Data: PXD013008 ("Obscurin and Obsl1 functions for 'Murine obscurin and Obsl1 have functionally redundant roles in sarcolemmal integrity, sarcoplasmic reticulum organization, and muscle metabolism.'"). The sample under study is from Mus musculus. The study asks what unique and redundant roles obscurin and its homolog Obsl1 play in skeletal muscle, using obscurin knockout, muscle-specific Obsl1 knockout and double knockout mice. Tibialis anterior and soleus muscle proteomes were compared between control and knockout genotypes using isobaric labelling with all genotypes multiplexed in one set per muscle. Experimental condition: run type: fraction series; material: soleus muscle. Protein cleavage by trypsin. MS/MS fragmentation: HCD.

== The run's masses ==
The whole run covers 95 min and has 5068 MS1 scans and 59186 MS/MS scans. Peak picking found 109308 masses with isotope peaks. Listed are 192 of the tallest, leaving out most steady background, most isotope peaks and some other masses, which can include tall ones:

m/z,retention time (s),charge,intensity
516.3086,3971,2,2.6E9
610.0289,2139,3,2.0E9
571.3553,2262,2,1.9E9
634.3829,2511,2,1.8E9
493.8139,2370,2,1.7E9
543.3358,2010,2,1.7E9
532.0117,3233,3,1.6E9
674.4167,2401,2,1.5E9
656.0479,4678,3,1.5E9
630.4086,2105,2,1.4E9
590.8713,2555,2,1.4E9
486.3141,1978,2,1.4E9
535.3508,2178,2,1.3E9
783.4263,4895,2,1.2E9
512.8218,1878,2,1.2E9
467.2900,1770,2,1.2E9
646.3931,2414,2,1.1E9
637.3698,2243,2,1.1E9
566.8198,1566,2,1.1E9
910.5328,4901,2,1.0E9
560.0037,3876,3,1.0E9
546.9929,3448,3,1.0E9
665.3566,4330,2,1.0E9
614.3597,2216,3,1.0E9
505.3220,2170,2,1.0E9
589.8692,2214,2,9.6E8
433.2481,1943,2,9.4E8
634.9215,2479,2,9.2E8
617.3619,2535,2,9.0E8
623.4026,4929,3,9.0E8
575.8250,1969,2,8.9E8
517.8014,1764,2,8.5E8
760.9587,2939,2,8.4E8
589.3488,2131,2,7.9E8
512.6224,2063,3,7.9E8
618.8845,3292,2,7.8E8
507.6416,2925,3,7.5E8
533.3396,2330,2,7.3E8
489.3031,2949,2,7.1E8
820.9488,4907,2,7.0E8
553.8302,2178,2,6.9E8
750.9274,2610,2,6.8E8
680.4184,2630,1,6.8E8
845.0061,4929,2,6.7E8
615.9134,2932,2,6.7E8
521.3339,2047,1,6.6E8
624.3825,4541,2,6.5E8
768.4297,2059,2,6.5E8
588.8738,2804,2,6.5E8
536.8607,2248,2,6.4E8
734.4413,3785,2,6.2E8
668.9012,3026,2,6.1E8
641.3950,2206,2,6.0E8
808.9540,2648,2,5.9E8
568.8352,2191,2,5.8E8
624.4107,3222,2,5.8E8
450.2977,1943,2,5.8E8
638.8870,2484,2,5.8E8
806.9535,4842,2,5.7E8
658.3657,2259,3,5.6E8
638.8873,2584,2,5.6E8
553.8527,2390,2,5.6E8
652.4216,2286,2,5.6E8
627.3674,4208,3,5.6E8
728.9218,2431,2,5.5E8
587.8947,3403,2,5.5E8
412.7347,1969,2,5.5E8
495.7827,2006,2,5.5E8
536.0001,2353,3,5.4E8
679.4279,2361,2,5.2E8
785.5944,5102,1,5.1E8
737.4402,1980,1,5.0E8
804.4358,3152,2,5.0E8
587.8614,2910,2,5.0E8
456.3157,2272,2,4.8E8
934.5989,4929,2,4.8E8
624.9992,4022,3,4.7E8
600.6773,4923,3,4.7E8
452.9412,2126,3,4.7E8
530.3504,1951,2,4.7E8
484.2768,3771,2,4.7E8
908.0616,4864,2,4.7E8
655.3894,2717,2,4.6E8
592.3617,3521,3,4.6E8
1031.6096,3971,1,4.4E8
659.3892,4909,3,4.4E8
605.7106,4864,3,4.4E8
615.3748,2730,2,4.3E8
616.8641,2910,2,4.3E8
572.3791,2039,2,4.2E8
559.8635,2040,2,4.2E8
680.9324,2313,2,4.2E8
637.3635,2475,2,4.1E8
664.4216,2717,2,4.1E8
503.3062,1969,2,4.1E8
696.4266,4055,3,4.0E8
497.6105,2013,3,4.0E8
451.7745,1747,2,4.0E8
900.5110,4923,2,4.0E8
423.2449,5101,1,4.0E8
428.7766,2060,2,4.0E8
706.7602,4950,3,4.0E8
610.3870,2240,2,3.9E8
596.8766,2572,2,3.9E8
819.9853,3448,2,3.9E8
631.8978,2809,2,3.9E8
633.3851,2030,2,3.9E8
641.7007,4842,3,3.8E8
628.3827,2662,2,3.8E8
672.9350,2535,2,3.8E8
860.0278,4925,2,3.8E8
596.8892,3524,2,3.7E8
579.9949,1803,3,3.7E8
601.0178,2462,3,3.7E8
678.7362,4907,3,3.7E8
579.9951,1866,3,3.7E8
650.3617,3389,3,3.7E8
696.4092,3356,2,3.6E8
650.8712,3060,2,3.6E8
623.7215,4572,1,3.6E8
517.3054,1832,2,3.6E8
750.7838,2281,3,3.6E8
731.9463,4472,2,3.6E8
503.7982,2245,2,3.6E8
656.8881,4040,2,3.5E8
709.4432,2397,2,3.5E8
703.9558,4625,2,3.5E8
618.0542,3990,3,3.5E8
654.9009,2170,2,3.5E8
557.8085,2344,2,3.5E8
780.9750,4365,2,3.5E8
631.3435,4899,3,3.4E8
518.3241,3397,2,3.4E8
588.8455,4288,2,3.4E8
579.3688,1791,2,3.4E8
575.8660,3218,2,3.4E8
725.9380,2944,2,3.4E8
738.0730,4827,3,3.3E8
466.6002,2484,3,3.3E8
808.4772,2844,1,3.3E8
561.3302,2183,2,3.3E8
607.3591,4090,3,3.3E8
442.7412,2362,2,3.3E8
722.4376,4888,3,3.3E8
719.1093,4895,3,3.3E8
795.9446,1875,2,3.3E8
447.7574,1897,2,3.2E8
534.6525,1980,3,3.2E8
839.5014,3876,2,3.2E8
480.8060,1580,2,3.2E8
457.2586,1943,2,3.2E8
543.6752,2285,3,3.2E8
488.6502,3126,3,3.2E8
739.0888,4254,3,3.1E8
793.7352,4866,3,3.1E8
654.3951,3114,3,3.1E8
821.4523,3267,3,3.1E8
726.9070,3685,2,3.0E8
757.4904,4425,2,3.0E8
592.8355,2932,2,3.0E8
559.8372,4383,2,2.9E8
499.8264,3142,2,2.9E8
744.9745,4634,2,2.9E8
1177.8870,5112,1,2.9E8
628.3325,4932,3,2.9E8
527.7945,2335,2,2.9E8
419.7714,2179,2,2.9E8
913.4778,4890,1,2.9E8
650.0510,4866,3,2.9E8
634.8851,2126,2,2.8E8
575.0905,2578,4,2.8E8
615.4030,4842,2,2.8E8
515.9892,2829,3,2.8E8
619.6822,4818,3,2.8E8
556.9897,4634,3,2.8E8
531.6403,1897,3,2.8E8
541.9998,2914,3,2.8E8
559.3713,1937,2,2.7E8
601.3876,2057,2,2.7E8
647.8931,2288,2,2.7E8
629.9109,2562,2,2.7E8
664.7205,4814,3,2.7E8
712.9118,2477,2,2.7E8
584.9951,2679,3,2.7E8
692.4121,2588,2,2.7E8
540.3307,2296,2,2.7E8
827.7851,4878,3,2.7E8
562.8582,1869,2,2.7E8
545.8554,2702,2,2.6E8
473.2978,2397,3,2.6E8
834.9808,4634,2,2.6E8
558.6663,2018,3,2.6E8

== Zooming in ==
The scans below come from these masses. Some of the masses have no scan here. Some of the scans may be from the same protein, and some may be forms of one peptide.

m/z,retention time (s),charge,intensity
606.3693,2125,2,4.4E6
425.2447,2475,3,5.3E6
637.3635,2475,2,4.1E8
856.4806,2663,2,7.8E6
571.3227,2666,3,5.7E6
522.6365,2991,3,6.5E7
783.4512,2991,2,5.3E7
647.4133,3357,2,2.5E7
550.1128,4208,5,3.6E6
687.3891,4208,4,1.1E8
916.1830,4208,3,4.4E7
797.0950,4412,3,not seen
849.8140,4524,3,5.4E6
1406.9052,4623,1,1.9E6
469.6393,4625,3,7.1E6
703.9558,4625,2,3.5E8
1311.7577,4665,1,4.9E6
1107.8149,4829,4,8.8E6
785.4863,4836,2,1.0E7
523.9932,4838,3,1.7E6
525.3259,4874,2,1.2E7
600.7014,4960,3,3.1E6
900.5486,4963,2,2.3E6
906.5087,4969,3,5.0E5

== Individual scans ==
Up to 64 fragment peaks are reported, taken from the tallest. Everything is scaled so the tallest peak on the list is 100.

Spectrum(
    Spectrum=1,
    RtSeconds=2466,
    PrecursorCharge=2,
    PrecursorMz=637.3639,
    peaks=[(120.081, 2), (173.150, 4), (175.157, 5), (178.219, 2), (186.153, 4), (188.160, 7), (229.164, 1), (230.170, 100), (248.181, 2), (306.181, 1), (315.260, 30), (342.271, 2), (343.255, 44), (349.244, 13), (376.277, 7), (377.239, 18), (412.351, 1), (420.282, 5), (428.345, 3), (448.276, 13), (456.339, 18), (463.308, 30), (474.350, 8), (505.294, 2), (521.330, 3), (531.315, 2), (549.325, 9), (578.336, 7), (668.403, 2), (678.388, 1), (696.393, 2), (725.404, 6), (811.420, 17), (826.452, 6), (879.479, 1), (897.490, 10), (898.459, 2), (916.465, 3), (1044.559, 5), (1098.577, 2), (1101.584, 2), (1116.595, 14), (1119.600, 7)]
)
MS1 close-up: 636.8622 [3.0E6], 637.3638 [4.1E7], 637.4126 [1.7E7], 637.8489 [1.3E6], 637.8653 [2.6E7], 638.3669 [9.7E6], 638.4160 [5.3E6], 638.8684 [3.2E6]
Best hit: (tmt)-FATFDSK(tmt)
Posterior probability: 99%
Alternative assignments: n/a
Fragment assignments: 120.08 -> immonium F | 230.17 -> intact tag | 349.24 -> a1 | 376.28 -> y1 | 377.24 -> b1 | 420.28 -> a2 | 448.28 -> b2 | 463.31 -> y2 | 521.33 -> a3 | 531.32 -> b3-H2O | 549.33 -> b3 | 578.34 -> y3 | 678.39 -> b4-H2O | 696.39 -> b4 | 725.40 -> y4 | 811.42 -> b5 | 826.45 -> y5 | 879.48 -> y6-H2O | 897.49 -> y6 | 898.46 -> b6

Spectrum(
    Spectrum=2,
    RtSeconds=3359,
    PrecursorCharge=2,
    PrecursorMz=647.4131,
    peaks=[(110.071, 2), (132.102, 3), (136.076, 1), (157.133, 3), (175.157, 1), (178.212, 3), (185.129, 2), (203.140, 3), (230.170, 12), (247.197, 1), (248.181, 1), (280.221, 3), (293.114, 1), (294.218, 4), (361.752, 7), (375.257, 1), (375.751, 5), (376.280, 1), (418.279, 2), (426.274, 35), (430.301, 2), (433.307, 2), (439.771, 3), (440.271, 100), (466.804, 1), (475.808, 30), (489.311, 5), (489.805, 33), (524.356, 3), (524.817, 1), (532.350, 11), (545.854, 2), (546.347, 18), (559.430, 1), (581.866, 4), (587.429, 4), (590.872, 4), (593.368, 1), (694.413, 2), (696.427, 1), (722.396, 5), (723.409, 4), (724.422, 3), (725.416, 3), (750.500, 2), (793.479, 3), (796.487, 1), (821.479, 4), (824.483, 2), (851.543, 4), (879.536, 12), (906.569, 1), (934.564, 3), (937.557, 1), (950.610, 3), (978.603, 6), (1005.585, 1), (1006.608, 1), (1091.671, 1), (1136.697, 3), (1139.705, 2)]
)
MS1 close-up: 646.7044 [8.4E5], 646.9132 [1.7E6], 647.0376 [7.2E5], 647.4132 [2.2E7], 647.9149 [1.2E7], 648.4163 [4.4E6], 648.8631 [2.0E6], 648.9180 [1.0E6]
Best hit: (tmt)-K(tmt)YEVLAL
Posterior probability: 99%
Alternative assignments: n/a
Fragment assignments: 132.10 -> y1 | 136.08 -> immonium Y | 185.13 -> y2-H2O | 203.14 -> y2 | 230.17 -> intact tag | 489.81 -> b4^2+ | 546.35 -> b5^2+ | 559.43 -> a1 | 581.87 -> b6^2+ | 587.43 -> b1 | 851.54 -> a3 | 879.54 -> b3 | 950.61 -> a4 | 978.60 -> b4

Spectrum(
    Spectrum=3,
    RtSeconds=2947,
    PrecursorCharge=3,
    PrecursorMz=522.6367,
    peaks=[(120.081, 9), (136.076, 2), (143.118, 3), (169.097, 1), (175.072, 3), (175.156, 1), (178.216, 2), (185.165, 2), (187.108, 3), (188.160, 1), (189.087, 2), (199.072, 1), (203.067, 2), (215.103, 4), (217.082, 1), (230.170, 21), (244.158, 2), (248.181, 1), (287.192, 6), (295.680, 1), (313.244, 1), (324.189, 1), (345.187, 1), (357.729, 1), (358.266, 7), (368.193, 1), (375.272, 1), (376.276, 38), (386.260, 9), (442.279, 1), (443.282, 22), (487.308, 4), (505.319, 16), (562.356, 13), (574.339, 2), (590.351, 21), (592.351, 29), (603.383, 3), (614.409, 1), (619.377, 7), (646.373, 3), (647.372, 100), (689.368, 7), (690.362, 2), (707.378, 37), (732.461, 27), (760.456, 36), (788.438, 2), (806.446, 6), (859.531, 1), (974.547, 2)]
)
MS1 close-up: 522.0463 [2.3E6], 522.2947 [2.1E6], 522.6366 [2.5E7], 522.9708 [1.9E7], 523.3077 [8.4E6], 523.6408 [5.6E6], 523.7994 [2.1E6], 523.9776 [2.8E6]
Best hit: (tmt)-GVGFGLVDSEK(tmt)
Posterior probability: 99%
Alternative assignments: n/a
Fragment assignments: 120.08 -> immonium F | 175.07 -> internal-DS-CO | 187.11 -> internal-VD-CO | 189.09 -> internal-SE-CO | 199.07 -> internal-SE-H2O | 203.07 -> internal-DS | 215.10 -> internal-VD | 217.08 -> internal-SE | 230.17 -> intact tag | 244.16 -> y2-H2O^2+ | 287.19 -> b1 | 345.19 -> y4-H2O^2+ | 358.27 -> a2 | 376.28 -> y1 | 386.26 -> b2 | 443.28 -> b3 | 487.31 -> y2-H2O | 505.32 -> y2 | 562.36 -> a4 | 574.34 -> y3-H2O | 590.35 -> b4 | 592.35 -> y3 | 619.38 -> a5 | 647.37 -> b5 | 689.37 -> y4-H2O | 707.38 -> y4 | 732.46 -> a6 | 760.46 -> b6 | 788.44 -> y5-H2O | 806.45 -> y5 | 859.53 -> b7 | 974.55 -> b8

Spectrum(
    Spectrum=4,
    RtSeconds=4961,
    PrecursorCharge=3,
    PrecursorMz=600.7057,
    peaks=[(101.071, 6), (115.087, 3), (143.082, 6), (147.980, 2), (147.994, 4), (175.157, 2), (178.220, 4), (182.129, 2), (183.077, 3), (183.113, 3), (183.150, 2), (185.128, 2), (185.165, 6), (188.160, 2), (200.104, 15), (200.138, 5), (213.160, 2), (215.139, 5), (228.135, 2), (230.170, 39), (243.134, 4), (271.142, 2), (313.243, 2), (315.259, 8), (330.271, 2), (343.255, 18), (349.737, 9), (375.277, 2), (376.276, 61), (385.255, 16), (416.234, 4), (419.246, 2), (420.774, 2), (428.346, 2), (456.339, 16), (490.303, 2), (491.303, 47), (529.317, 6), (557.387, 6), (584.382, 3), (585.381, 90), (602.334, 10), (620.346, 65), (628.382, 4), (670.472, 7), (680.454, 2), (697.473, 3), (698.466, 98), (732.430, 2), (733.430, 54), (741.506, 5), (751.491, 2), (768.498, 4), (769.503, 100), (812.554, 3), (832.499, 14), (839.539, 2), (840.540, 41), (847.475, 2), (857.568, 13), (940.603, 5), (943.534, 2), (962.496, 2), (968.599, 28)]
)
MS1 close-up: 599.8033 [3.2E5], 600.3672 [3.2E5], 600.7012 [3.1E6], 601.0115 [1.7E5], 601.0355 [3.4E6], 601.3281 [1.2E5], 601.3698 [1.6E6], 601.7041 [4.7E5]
Best hit: (tmt)-ILELAAQVLEDK(tmt)
Posterior probability: 90%
Alternative assignments: n/a
Fragment assignments: 101.07 -> immonium Q | 115.09 -> internal-AA-CO | 143.08 -> internal-AA | 185.13 -> internal-LA | 185.17 -> internal-VL-CO | 200.10 -> internal-AQ | 200.14 -> internal-QV-CO | 213.16 -> internal-VL | 215.14 -> internal-LE-CO | 228.14 -> internal-QV | 230.17 -> intact tag | 243.13 -> internal-LE | 271.14 -> internal-AAQ | 315.26 -> a1 | 343.26 -> b1 | 376.28 -> y1 | 428.35 -> a2 | 456.34 -> b2 | 491.30 -> y2 | 557.39 -> a3 | 585.38 -> b3 | 602.33 -> y3-H2O | 620.35 -> y3 | 670.47 -> a4 | 680.45 -> b4-H2O | 698.47 -> b4 | 733.43 -> y4 | 741.51 -> a5 | 751.49 -> b5-H2O | 769.50 -> b5 | 832.50 -> y5 | 840.54 -> b6 | 940.60 -> a7 | 943.53 -> y6-NH3 | 968.60 -> b7

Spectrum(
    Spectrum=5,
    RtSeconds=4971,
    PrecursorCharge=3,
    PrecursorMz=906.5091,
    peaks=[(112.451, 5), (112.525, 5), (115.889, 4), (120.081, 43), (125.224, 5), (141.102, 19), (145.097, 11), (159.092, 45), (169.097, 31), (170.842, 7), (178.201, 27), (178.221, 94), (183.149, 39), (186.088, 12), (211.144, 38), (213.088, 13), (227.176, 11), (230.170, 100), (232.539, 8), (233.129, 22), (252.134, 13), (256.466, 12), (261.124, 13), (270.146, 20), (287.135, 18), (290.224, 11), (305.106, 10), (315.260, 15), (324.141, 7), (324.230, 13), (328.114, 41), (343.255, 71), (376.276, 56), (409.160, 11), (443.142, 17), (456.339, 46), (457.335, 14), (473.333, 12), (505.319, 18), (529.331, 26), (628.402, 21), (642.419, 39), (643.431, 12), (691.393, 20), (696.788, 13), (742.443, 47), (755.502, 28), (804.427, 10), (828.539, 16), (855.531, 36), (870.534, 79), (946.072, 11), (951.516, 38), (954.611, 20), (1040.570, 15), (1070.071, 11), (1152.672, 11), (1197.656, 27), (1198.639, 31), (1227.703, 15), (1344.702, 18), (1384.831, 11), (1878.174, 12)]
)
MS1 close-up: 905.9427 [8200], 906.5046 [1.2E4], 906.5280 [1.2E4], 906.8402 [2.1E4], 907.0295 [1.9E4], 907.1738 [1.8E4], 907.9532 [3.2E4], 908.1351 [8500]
Best hit: (tmt)-IIWIDPDDFPLLVPYWEK(tmt)
Posterior probability: 99%
Alternative assignments: n/a
Fragment assignments: 120.08 -> immonium F | 159.09 -> immonium W | 230.17 -> intact tag | 315.26 -> a1 | 324.23 -> internal-PLL | 328.11 -> internal-DPD | 343.26 -> b1 | 376.28 -> y1 | 443.14 -> internal-DPDD | 456.34 -> b2 | 505.32 -> y2 | 642.42 -> b3 | 691.39 -> y3 | 755.50 -> b4 | 870.53 -> b5 | 951.52 -> y5 | 1344.70 -> b9

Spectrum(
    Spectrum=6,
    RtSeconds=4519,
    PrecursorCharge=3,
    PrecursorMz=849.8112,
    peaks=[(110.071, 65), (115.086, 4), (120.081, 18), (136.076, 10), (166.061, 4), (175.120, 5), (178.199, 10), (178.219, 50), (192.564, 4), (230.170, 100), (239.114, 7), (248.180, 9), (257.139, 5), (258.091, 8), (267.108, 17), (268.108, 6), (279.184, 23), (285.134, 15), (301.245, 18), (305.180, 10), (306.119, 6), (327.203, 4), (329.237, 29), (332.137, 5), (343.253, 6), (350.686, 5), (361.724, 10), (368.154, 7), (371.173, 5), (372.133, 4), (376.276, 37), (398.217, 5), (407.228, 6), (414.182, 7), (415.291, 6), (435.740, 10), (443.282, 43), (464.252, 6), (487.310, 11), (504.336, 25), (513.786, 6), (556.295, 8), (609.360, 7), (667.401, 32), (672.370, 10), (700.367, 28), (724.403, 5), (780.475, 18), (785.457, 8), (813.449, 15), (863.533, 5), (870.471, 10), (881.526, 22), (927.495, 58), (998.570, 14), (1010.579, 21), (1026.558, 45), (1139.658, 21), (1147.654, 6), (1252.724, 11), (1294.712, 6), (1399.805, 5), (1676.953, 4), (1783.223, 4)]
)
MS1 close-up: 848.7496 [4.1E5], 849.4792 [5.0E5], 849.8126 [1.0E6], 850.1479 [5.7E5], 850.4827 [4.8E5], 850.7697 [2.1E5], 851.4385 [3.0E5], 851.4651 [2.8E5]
Best hit: (tmt)-VNPC(cam)IGGVILFHETLYQK(tmt) at M+1
Posterior probability: 90%
Alternative assignments: n/a
Fragment assignments: 110.07 -> immonium H | 120.08 -> immonium F | 136.08 -> immonium Y | 230.17 -> intact tag | 239.11 -> internal-HE-CO | 257.14 -> internal-FH-CO | 258.09 -> internal-PC(cam) | 267.11 -> internal-HE | 285.13 -> internal-FH | 301.25 -> a1 | 327.20 -> internal-IGGV | 329.24 -> b1 | 368.15 -> internal-HET | 371.17 -> internal-PC(cam)I | 372.13 -> internal-NPC(cam) | 376.28 -> y1 | 398.22 -> internal-LFH | 415.29 -> a2 | 443.28 -> b2 | 487.31 -> y2-NH3 | 504.34 -> y2 | 667.40 -> y3 | 672.37 -> a4 | 700.37 -> b4 | 780.48 -> y4 | 785.46 -> a5 | 813.45 -> b5 | 863.53 -> y5-H2O | 870.47 -> b6 | 881.53 -> y5 | 927.50 -> b7 | 998.57 -> a8 | 1010.58 -> y6 | 1026.56 -> b8 | 1139.66 -> b9 | 1252.72 -> b10 | 1294.71 -> y8 | 1399.81 -> b11 | 1676.95 -> y12

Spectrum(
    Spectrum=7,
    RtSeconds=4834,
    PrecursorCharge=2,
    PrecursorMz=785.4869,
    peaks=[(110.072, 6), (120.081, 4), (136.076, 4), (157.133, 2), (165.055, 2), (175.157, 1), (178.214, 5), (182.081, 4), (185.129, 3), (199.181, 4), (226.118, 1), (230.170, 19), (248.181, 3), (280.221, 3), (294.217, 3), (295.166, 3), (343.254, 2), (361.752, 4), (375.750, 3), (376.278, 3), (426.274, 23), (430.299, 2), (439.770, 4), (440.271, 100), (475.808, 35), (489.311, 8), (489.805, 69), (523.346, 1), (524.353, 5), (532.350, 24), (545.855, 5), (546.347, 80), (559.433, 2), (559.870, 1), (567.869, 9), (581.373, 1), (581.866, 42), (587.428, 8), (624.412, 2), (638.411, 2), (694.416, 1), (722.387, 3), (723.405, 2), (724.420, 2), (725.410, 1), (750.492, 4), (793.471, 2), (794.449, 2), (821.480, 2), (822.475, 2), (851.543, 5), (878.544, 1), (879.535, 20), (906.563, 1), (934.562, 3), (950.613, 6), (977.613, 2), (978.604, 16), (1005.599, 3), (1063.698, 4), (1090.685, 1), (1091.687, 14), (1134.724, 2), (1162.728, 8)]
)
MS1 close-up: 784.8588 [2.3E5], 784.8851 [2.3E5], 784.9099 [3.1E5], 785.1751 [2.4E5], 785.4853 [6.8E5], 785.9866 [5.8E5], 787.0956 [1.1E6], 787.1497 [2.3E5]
Relative to scan 2, this peptide measures about 276.15 Da heavier. Shared peaks include scan 2's b1, b3, b4, b4^2+, b5^2+ and b6^2+.
Best hit: (tmt)-K(tmt)YEVLALLY
Posterior probability: 99%
Alternative assignments: n/a
Fragment assignments: 136.08 -> immonium Y | 157.13 -> internal-LA-CO | 182.08 -> y1 | 185.13 -> internal-LA | 230.17 -> intact tag | 295.17 -> y2 | 489.81 -> b4^2+ | 546.35 -> b5^2+ | 559.43 -> a1 | 581.87 -> b6^2+ | 587.43 -> b1 | 638.41 -> b7^2+ | 750.49 -> b2 | 851.54 -> a3 | 879.54 -> b3 | 950.61 -> a4 | 978.60 -> b4 | 1063.70 -> a5 | 1091.69 -> b5 | 1134.72 -> a6 | 1162.73 -> b6

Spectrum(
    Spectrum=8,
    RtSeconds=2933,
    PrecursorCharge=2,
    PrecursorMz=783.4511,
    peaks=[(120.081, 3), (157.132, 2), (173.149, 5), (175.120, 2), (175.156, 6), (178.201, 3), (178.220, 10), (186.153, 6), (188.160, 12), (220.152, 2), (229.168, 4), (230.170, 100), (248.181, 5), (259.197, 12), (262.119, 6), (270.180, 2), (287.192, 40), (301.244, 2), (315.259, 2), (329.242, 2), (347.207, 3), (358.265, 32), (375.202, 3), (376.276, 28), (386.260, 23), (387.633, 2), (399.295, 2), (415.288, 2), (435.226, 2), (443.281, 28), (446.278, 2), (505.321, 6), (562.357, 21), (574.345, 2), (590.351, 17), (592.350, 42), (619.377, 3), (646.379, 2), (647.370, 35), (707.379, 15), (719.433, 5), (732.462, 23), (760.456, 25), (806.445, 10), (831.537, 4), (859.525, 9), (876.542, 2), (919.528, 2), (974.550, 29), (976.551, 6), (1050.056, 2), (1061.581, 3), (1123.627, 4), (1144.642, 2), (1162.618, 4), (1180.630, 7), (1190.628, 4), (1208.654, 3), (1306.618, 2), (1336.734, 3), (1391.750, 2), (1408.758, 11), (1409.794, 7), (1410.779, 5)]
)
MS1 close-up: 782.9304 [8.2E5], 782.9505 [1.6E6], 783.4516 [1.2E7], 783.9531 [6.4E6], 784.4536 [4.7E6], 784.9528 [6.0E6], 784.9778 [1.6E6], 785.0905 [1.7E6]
The same neutral mass as scan 3, at another charge and at about the same time. Recurring here: scan 3's b6, b7, b8, y1, y2, y3, y4 and y5.
Best hit: (tmt)-GVGFGLVDSEK(tmt)
Posterior probability: 99%
Alternative assignments: n/a
Fragment assignments: 120.08 -> immonium F | 230.17 -> intact tag | 259.20 -> a1 | 262.12 -> internal-GFG | 270.18 -> internal-GLV | 287.19 -> b1 | 358.27 -> a2 | 375.20 -> internal-GFGL | 376.28 -> y1 | 386.26 -> b2 | 415.29 -> a3 | 443.28 -> b3 | 505.32 -> y2 | 562.36 -> a4 | 574.35 -> y3-H2O | 590.35 -> b4 | 592.35 -> y3 | 619.38 -> a5 | 647.37 -> b5 | 707.38 -> y4 | 732.46 -> a6 | 760.46 -> b6 | 806.45 -> y5 | 859.53 -> b7 | 919.53 -> y6 | 974.55 -> b8 | 976.55 -> y7 | 1061.58 -> b9 | 1123.63 -> y8 | 1180.63 -> y9 | 1190.63 -> b10

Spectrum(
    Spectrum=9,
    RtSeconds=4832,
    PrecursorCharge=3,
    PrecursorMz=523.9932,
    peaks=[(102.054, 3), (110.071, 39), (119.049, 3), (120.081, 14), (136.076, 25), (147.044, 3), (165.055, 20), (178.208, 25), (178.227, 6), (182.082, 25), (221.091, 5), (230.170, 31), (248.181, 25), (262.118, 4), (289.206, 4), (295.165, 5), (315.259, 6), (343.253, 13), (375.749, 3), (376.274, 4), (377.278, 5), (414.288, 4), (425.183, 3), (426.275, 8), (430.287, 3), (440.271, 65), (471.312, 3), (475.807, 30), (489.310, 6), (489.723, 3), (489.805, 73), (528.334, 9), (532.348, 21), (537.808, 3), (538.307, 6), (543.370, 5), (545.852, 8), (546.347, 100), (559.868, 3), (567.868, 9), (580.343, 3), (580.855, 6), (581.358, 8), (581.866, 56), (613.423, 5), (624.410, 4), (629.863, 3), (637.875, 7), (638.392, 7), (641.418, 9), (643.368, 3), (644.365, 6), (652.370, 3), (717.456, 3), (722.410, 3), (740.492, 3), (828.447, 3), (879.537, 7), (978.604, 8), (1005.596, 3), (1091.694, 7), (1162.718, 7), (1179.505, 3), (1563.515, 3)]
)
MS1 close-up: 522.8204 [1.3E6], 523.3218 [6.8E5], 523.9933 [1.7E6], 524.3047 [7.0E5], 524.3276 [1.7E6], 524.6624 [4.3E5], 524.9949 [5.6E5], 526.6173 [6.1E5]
The same neutral mass as scan 7, in a different charge state and at about the same time. The peaks in common include scan 7's b4, b4^2+, b5, b5^2+, b6, b6^2+, y1 and y2.
Best hit: (tmt)-K(tmt)YEVLALLY
Posterior probability: 99%
Alternative assignments: n/a
Fragment assignments: 102.05 -> immonium E | 136.08 -> immonium Y | 182.08 -> y1 | 230.17 -> intact tag | 295.17 -> y2 | 375.75 -> b2^2+ | 440.27 -> b3^2+ | 489.81 -> b4^2+ | 546.35 -> b5^2+ | 581.87 -> b6^2+ | 879.54 -> b3 | 978.60 -> b4 | 1091.69 -> b5 | 1162.72 -> b6

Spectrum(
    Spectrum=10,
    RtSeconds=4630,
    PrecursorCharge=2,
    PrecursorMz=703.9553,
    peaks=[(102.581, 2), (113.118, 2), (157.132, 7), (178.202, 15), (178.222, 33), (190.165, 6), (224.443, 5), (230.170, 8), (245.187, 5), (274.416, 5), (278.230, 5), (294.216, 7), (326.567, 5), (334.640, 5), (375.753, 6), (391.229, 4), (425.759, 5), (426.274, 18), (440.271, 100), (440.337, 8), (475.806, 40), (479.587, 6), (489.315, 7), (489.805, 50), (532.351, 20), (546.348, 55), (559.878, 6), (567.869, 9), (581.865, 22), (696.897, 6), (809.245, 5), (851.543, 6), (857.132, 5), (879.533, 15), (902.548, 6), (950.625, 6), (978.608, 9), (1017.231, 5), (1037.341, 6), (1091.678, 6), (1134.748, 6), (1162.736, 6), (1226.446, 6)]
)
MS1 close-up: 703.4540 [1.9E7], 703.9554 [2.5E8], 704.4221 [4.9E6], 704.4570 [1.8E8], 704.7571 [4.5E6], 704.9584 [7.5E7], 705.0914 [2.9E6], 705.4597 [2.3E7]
Relative to scan 2, this peptide measures about 113.08 Da heavier. The peaks in common include that scan's b3, b4, b4^2+, b5^2+ and b6^2+. Moved by the same mass: scan 2's y1 to 245.19 (y2 here).
Best hit: (tmt)-K(tmt)YEVLALL
Posterior probability: 90%
Alternative assignments: n/a
Fragment assignments: 230.17 -> intact tag | 245.19 -> y2 | 489.81 -> b4^2+ | 546.35 -> b5^2+ | 581.87 -> b6^2+ | 851.54 -> a3 | 879.53 -> b3 | 978.61 -> b4 | 1091.68 -> b5 | 1162.74 -> b6

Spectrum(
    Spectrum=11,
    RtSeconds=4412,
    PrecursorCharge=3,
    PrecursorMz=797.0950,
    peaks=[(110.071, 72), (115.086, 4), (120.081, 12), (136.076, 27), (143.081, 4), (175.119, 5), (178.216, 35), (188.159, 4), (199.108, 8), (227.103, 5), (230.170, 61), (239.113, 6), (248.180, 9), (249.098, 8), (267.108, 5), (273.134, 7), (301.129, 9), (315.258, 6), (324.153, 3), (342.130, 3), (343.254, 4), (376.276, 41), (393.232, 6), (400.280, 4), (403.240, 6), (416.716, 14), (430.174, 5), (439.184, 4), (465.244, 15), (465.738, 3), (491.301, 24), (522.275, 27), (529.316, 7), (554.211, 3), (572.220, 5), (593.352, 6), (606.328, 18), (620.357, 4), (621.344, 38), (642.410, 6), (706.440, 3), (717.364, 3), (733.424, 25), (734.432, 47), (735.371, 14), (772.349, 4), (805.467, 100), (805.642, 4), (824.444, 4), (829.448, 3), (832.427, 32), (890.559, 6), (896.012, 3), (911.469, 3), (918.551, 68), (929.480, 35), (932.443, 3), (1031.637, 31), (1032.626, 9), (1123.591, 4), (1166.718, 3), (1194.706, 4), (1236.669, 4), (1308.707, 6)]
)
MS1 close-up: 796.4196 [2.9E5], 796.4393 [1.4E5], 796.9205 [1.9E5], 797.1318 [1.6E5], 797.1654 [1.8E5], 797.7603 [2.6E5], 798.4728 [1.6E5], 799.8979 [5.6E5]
Best hit: (tmt)-YEVLALLYHEPPEDDK(tmt)
Posterior probability: 99%
Alternative assignments: n/a
Fragment assignments: 110.07 -> immonium H | 136.08 -> immonium Y | 199.11 -> internal-EP-CO | 227.10 -> internal-EP | 230.17 -> intact tag | 239.11 -> internal-HE-CO | 249.10 -> internal-HE-H2O | 267.11 -> internal-HE | 273.13 -> internal-YH-CO | 301.13 -> internal-YH | 324.15 -> internal-EPP | 342.13 -> internal-PED | 376.28 -> y1 | 393.23 -> b1 | 416.72 -> y5^2+ | 430.17 -> internal-YHE | 439.18 -> internal-PPED | 465.24 -> y6^2+ | 491.30 -> y2 | 522.28 -> b2 | 554.21 -> internal-PPEDD | 593.35 -> a3 | 606.33 -> y3 | 621.34 -> b3 | 717.36 -> y4-H2O | 734.43 -> b4 | 735.37 -> y4 | 805.47 -> b5 | 832.43 -> y5 | 890.56 -> a6 | 911.47 -> y6-H2O | 918.55 -> b6 | 929.48 -> y6 | 1031.64 -> b7 | 1194.71 -> b8

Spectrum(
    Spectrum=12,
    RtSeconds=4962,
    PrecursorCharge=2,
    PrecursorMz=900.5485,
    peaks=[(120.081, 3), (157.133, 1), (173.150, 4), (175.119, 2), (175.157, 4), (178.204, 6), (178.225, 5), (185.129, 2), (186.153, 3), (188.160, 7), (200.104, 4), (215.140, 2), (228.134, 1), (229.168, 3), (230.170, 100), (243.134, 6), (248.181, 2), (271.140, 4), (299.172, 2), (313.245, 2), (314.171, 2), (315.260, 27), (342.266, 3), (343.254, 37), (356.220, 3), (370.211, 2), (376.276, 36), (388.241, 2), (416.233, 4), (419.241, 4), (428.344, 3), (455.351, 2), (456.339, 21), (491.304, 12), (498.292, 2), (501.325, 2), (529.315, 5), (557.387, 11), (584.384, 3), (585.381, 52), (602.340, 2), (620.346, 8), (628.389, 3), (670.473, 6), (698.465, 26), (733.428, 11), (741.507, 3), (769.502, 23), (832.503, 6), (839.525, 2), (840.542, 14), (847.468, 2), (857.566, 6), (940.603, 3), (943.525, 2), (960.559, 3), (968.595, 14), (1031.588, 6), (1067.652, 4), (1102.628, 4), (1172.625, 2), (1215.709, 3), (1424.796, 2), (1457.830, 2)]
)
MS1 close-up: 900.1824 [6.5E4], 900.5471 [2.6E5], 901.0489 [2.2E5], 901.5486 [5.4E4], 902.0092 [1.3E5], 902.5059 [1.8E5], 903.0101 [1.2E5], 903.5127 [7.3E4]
The same neutral mass as scan 4, at another charge and at about the same time. Recurring here: scan 4's b5, b6, b7, y1, y2, y3, y4 and y5.
Best hit: (tmt)-ILELAAQVLEDK(tmt)
Posterior probability: 99%
Alternative assignments: n/a
Fragment assignments: 157.13 -> internal-LA-CO | 185.13 -> internal-LA | 200.10 -> internal-AQ | 215.14 -> internal-LE-CO | 228.13 -> internal-QV | 230.17 -> intact tag | 243.13 -> internal-LE | 271.14 -> internal-AAQ | 299.17 -> internal-AQV | 314.17 -> internal-ELA | 315.26 -> a1 | 343.25 -> b1 | 356.22 -> internal-LEL | 370.21 -> internal-AAQV | 376.28 -> y1 | 428.34 -> a2 | 456.34 -> b2 | 491.30 -> y2 | 557.39 -> a3 | 585.38 -> b3 | 602.34 -> y3-H2O | 620.35 -> y3 | 670.47 -> a4 | 698.47 -> b4 | 733.43 -> y4 | 741.51 -> a5 | 769.50 -> b5 | 832.50 -> y5 | 840.54 -> b6 | 940.60 -> a7 | 943.53 -> y6-NH3 | 960.56 -> y6 | 968.60 -> b7 | 1031.59 -> y7 | 1067.65 -> b8 | 1102.63 -> y8 | 1215.71 -> y9 | 1457.83 -> y11

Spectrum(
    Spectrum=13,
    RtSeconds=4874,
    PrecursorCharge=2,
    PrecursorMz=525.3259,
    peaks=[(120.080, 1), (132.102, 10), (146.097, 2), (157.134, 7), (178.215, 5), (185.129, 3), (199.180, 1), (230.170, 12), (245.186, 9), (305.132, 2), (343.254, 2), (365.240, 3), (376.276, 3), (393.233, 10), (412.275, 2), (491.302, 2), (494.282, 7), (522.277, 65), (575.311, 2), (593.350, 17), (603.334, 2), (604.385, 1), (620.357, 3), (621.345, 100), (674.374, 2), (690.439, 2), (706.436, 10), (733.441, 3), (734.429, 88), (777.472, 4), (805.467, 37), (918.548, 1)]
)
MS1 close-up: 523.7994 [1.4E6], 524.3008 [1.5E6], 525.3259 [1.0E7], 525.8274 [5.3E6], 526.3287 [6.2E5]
Against scan 10, this peptide measures about 357.26 Da lighter. Recurring here: scan 10's y2. Moved by the same mass: scan 10's b3 to 522.28 (b2 here), b4 to 621.35 (b3 here), b5 to 734.43 (b4 here), b6 to 805.47 (b5 here).
Best hit: (tmt)-YEVLALL
Posterior probability: 99%
Alternative assignments: n/a
Fragment assignments: 132.10 -> y1 | 157.13 -> internal-LA-CO | 185.13 -> internal-LA | 230.17 -> intact tag | 245.19 -> y2 | 365.24 -> a1 | 393.23 -> b1 | 494.28 -> a2 | 522.28 -> b2 | 593.35 -> a3 | 603.33 -> b3-H2O | 621.35 -> b3 | 706.44 -> a4 | 734.43 -> b4 | 777.47 -> a5 | 805.47 -> b5 | 918.55 -> b6

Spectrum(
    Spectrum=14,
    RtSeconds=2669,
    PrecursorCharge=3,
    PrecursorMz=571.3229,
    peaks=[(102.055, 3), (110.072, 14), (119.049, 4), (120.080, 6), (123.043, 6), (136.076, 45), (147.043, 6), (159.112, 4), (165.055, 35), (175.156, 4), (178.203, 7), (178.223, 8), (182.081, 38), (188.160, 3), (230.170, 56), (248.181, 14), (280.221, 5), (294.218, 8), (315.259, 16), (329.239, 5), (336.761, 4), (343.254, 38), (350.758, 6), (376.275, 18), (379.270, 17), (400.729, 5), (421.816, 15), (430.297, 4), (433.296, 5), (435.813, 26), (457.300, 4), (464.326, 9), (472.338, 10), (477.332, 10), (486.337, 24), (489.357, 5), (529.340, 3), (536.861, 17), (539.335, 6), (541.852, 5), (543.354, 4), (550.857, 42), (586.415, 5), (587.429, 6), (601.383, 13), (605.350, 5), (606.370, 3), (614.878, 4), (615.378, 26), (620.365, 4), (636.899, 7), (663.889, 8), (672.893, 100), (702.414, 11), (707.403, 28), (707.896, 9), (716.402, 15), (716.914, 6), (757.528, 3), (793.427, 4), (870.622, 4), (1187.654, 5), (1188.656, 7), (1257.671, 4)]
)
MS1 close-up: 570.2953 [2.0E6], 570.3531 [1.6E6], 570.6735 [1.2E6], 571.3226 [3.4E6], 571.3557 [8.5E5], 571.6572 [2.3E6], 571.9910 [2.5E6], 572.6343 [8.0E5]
Best hit: (tmt)-K(tmt)LGLTEEDSVY
Posterior probability: 99%
Alternative assignments: n/a
Fragment assignments: 102.06 -> immonium E | 136.08 -> immonium Y | 182.08 -> y1 | 230.17 -> intact tag | 294.22 -> b1^2+ | 350.76 -> b2^2+ | 379.27 -> b3^2+ | 435.81 -> b4^2+ | 477.33 -> b5-H2O^2+ | 486.34 -> b5^2+ | 541.85 -> b6-H2O^2+ | 550.86 -> b6^2+ | 587.43 -> b1 | 606.37 -> b7-H2O^2+ | 615.38 -> b7^2+ | 663.89 -> b8-H2O^2+ | 672.89 -> b8^2+ | 707.40 -> b9-H2O^2+ | 707.90 -> b9-NH3^2+ | 716.40 -> b9^2+ | 757.53 -> b3 | 870.62 -> b4

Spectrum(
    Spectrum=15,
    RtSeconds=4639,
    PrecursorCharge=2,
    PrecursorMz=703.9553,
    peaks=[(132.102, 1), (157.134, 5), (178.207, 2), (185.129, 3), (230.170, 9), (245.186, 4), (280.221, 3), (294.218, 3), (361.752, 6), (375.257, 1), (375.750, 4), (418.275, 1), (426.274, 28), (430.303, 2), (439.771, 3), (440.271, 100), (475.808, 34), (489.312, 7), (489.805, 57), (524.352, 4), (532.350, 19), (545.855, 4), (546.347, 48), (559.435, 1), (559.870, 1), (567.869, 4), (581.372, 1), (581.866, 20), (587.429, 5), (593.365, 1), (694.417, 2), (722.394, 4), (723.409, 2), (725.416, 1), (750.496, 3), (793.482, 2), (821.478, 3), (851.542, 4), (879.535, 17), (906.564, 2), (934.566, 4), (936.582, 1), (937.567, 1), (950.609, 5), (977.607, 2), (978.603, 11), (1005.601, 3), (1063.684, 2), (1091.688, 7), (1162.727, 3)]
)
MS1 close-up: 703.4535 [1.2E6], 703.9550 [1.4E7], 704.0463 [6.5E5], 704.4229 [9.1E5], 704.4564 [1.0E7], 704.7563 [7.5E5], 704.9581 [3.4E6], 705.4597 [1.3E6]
The same precursor as scan 10 and at about the same time. Shared peaks include scan 10's b3, b4, b4^2+, b5, b5^2+, b6, b6^2+ and y2.
Best hit: (tmt)-K(tmt)YEVLALL
Posterior probability: 99%
Alternative assignments: n/a
Fragment assignments: 132.10 -> y1 | 230.17 -> intact tag | 245.19 -> y2 | 489.81 -> b4^2+ | 546.35 -> b5^2+ | 559.44 -> a1 | 581.87 -> b6^2+ | 587.43 -> b1 | 750.50 -> b2 | 851.54 -> a3 | 879.54 -> b3 | 950.61 -> a4 | 978.60 -> b4 | 1091.69 -> b5 | 1162.73 -> b6

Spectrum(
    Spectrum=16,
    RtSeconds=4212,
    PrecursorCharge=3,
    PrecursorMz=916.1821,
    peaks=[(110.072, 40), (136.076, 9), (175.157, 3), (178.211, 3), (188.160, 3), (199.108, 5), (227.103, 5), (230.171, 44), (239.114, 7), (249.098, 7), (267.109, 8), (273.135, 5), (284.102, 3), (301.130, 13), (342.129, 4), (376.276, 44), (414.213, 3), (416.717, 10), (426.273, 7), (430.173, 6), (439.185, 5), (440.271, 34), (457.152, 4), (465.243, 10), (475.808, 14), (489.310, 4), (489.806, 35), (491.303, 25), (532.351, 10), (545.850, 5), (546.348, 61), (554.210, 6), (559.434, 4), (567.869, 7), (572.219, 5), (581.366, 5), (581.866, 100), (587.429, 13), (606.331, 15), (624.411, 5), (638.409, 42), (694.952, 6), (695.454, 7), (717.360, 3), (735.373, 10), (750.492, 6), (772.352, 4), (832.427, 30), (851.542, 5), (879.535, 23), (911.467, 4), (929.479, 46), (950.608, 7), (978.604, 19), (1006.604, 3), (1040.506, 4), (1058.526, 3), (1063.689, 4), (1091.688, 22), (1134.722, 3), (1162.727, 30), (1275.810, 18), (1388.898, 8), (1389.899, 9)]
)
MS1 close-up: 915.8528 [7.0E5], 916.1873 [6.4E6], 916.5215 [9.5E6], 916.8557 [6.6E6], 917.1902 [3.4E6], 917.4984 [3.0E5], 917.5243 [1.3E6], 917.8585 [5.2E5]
Against scan 11, this peptide measures about 357.26 Da heavier. Shared peaks include scan 11's y1, y2, y3, y4, y5, y5^2+, y6 and y6^2+. Shifted by that mass: that scan's b1 to 750.49 (b2 here), b2 to 879.54 (b3 here), b3 to 978.60 (b4 here), b4 to 1091.69 (b5 here), b5 to 1162.73 (b6 here).
Best hit: (tmt)-K(tmt)YEVLALLYHEPPEDDK(tmt)
Posterior probability: 99%
Alternative assignments: n/a
Fragment assignments: 110.07 -> immonium H | 136.08 -> immonium Y | 199.11 -> internal-EP-CO | 227.10 -> internal-EP | 230.17 -> intact tag | 239.11 -> internal-HE-CO | 249.10 -> internal-HE-H2O | 267.11 -> internal-HE | 273.14 -> internal-YH-CO | 301.13 -> internal-YH | 342.13 -> internal-PED | 376.28 -> y1 | 414.21 -> internal-LYH | 416.72 -> y5^2+ | 430.17 -> internal-YHE | 439.19 -> internal-PPED | 440.27 -> b3^2+ | 465.24 -> y6^2+ | 489.81 -> b4^2+ | 491.30 -> y2 | 546.35 -> b5^2+ | 554.21 -> internal-PPEDD | 559.43 -> a1 | 581.87 -> b6^2+ | 587.43 -> b1 | 606.33 -> y3 | 638.41 -> b7^2+ | 694.95 -> b8^2+ | 695.45 -> b8^2+ isotope | 717.36 -> y4-H2O | 735.37 -> y4 | 750.49 -> b2 | 832.43 -> y5 | 851.54 -> a3 | 879.54 -> b3 | 911.47 -> y6-H2O | 929.48 -> y6 | 950.61 -> a4 | 978.60 -> b4 | 1040.51 -> y7-H2O | 1058.53 -> y7 | 1063.69 -> a5 | 1091.69 -> b5 | 1162.73 -> b6 | 1275.81 -> b7 | 1388.90 -> b8 | 1389.90 -> b8 isotope

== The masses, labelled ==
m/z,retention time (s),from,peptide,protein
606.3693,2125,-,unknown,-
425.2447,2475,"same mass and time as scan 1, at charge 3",(tmt)-FATFDSK(tmt),Casq1
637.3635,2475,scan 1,(tmt)-FATFDSK(tmt),Casq1
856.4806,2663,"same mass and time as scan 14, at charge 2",(tmt)-K(tmt)LGLTEEDSVY,Casq1
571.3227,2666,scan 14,(tmt)-K(tmt)LGLTEEDSVY,Casq1
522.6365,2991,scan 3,(tmt)-GVGFGLVDSEK(tmt),Casq1
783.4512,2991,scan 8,(tmt)-GVGFGLVDSEK(tmt),Casq1
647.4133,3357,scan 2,(tmt)-K(tmt)YEVLAL,Casq1
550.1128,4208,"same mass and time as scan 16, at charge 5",(tmt)-K(tmt)YEVLALLYHEPPEDDK(tmt),Casq1
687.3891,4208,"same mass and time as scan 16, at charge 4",(tmt)-K(tmt)YEVLALLYHEPPEDDK(tmt),Casq1
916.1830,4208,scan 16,(tmt)-K(tmt)YEVLALLYHEPPEDDK(tmt),Casq1
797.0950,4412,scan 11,(tmt)-YEVLALLYHEPPEDDK(tmt),Casq1
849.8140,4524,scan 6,(tmt)-VNPC(cam)IGGVILFHETLYQK(tmt) at M+1,Aldoa
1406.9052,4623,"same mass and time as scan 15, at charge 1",(tmt)-K(tmt)YEVLALL,Casq1
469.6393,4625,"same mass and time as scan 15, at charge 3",(tmt)-K(tmt)YEVLALL,Casq1
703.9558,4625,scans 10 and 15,(tmt)-K(tmt)YEVLALL,Casq1
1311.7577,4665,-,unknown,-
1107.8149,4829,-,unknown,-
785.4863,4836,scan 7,(tmt)-K(tmt)YEVLALLY,Casq1
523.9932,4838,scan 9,(tmt)-K(tmt)YEVLALLY,Casq1
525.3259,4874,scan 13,(tmt)-YEVLALL,Casq1
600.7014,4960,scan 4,(tmt)-ILELAAQVLEDK(tmt),Casq1
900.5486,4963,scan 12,(tmt)-ILELAAQVLEDK(tmt),Casq1
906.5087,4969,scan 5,(tmt)-IIWIDPDDFPLLVPYWEK(tmt),Casq1

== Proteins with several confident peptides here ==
- Scans 1, 2, 3, 4, 5, 7, 8, 9, 10, 11, 12, 13, 14, 15 and 16: 11 peptides of Calsequestrin-1 (Casq1, O09165). These scans cover residues 63-79, 91-113, 120-130, 211-217 and 318-335 of its 405 residues.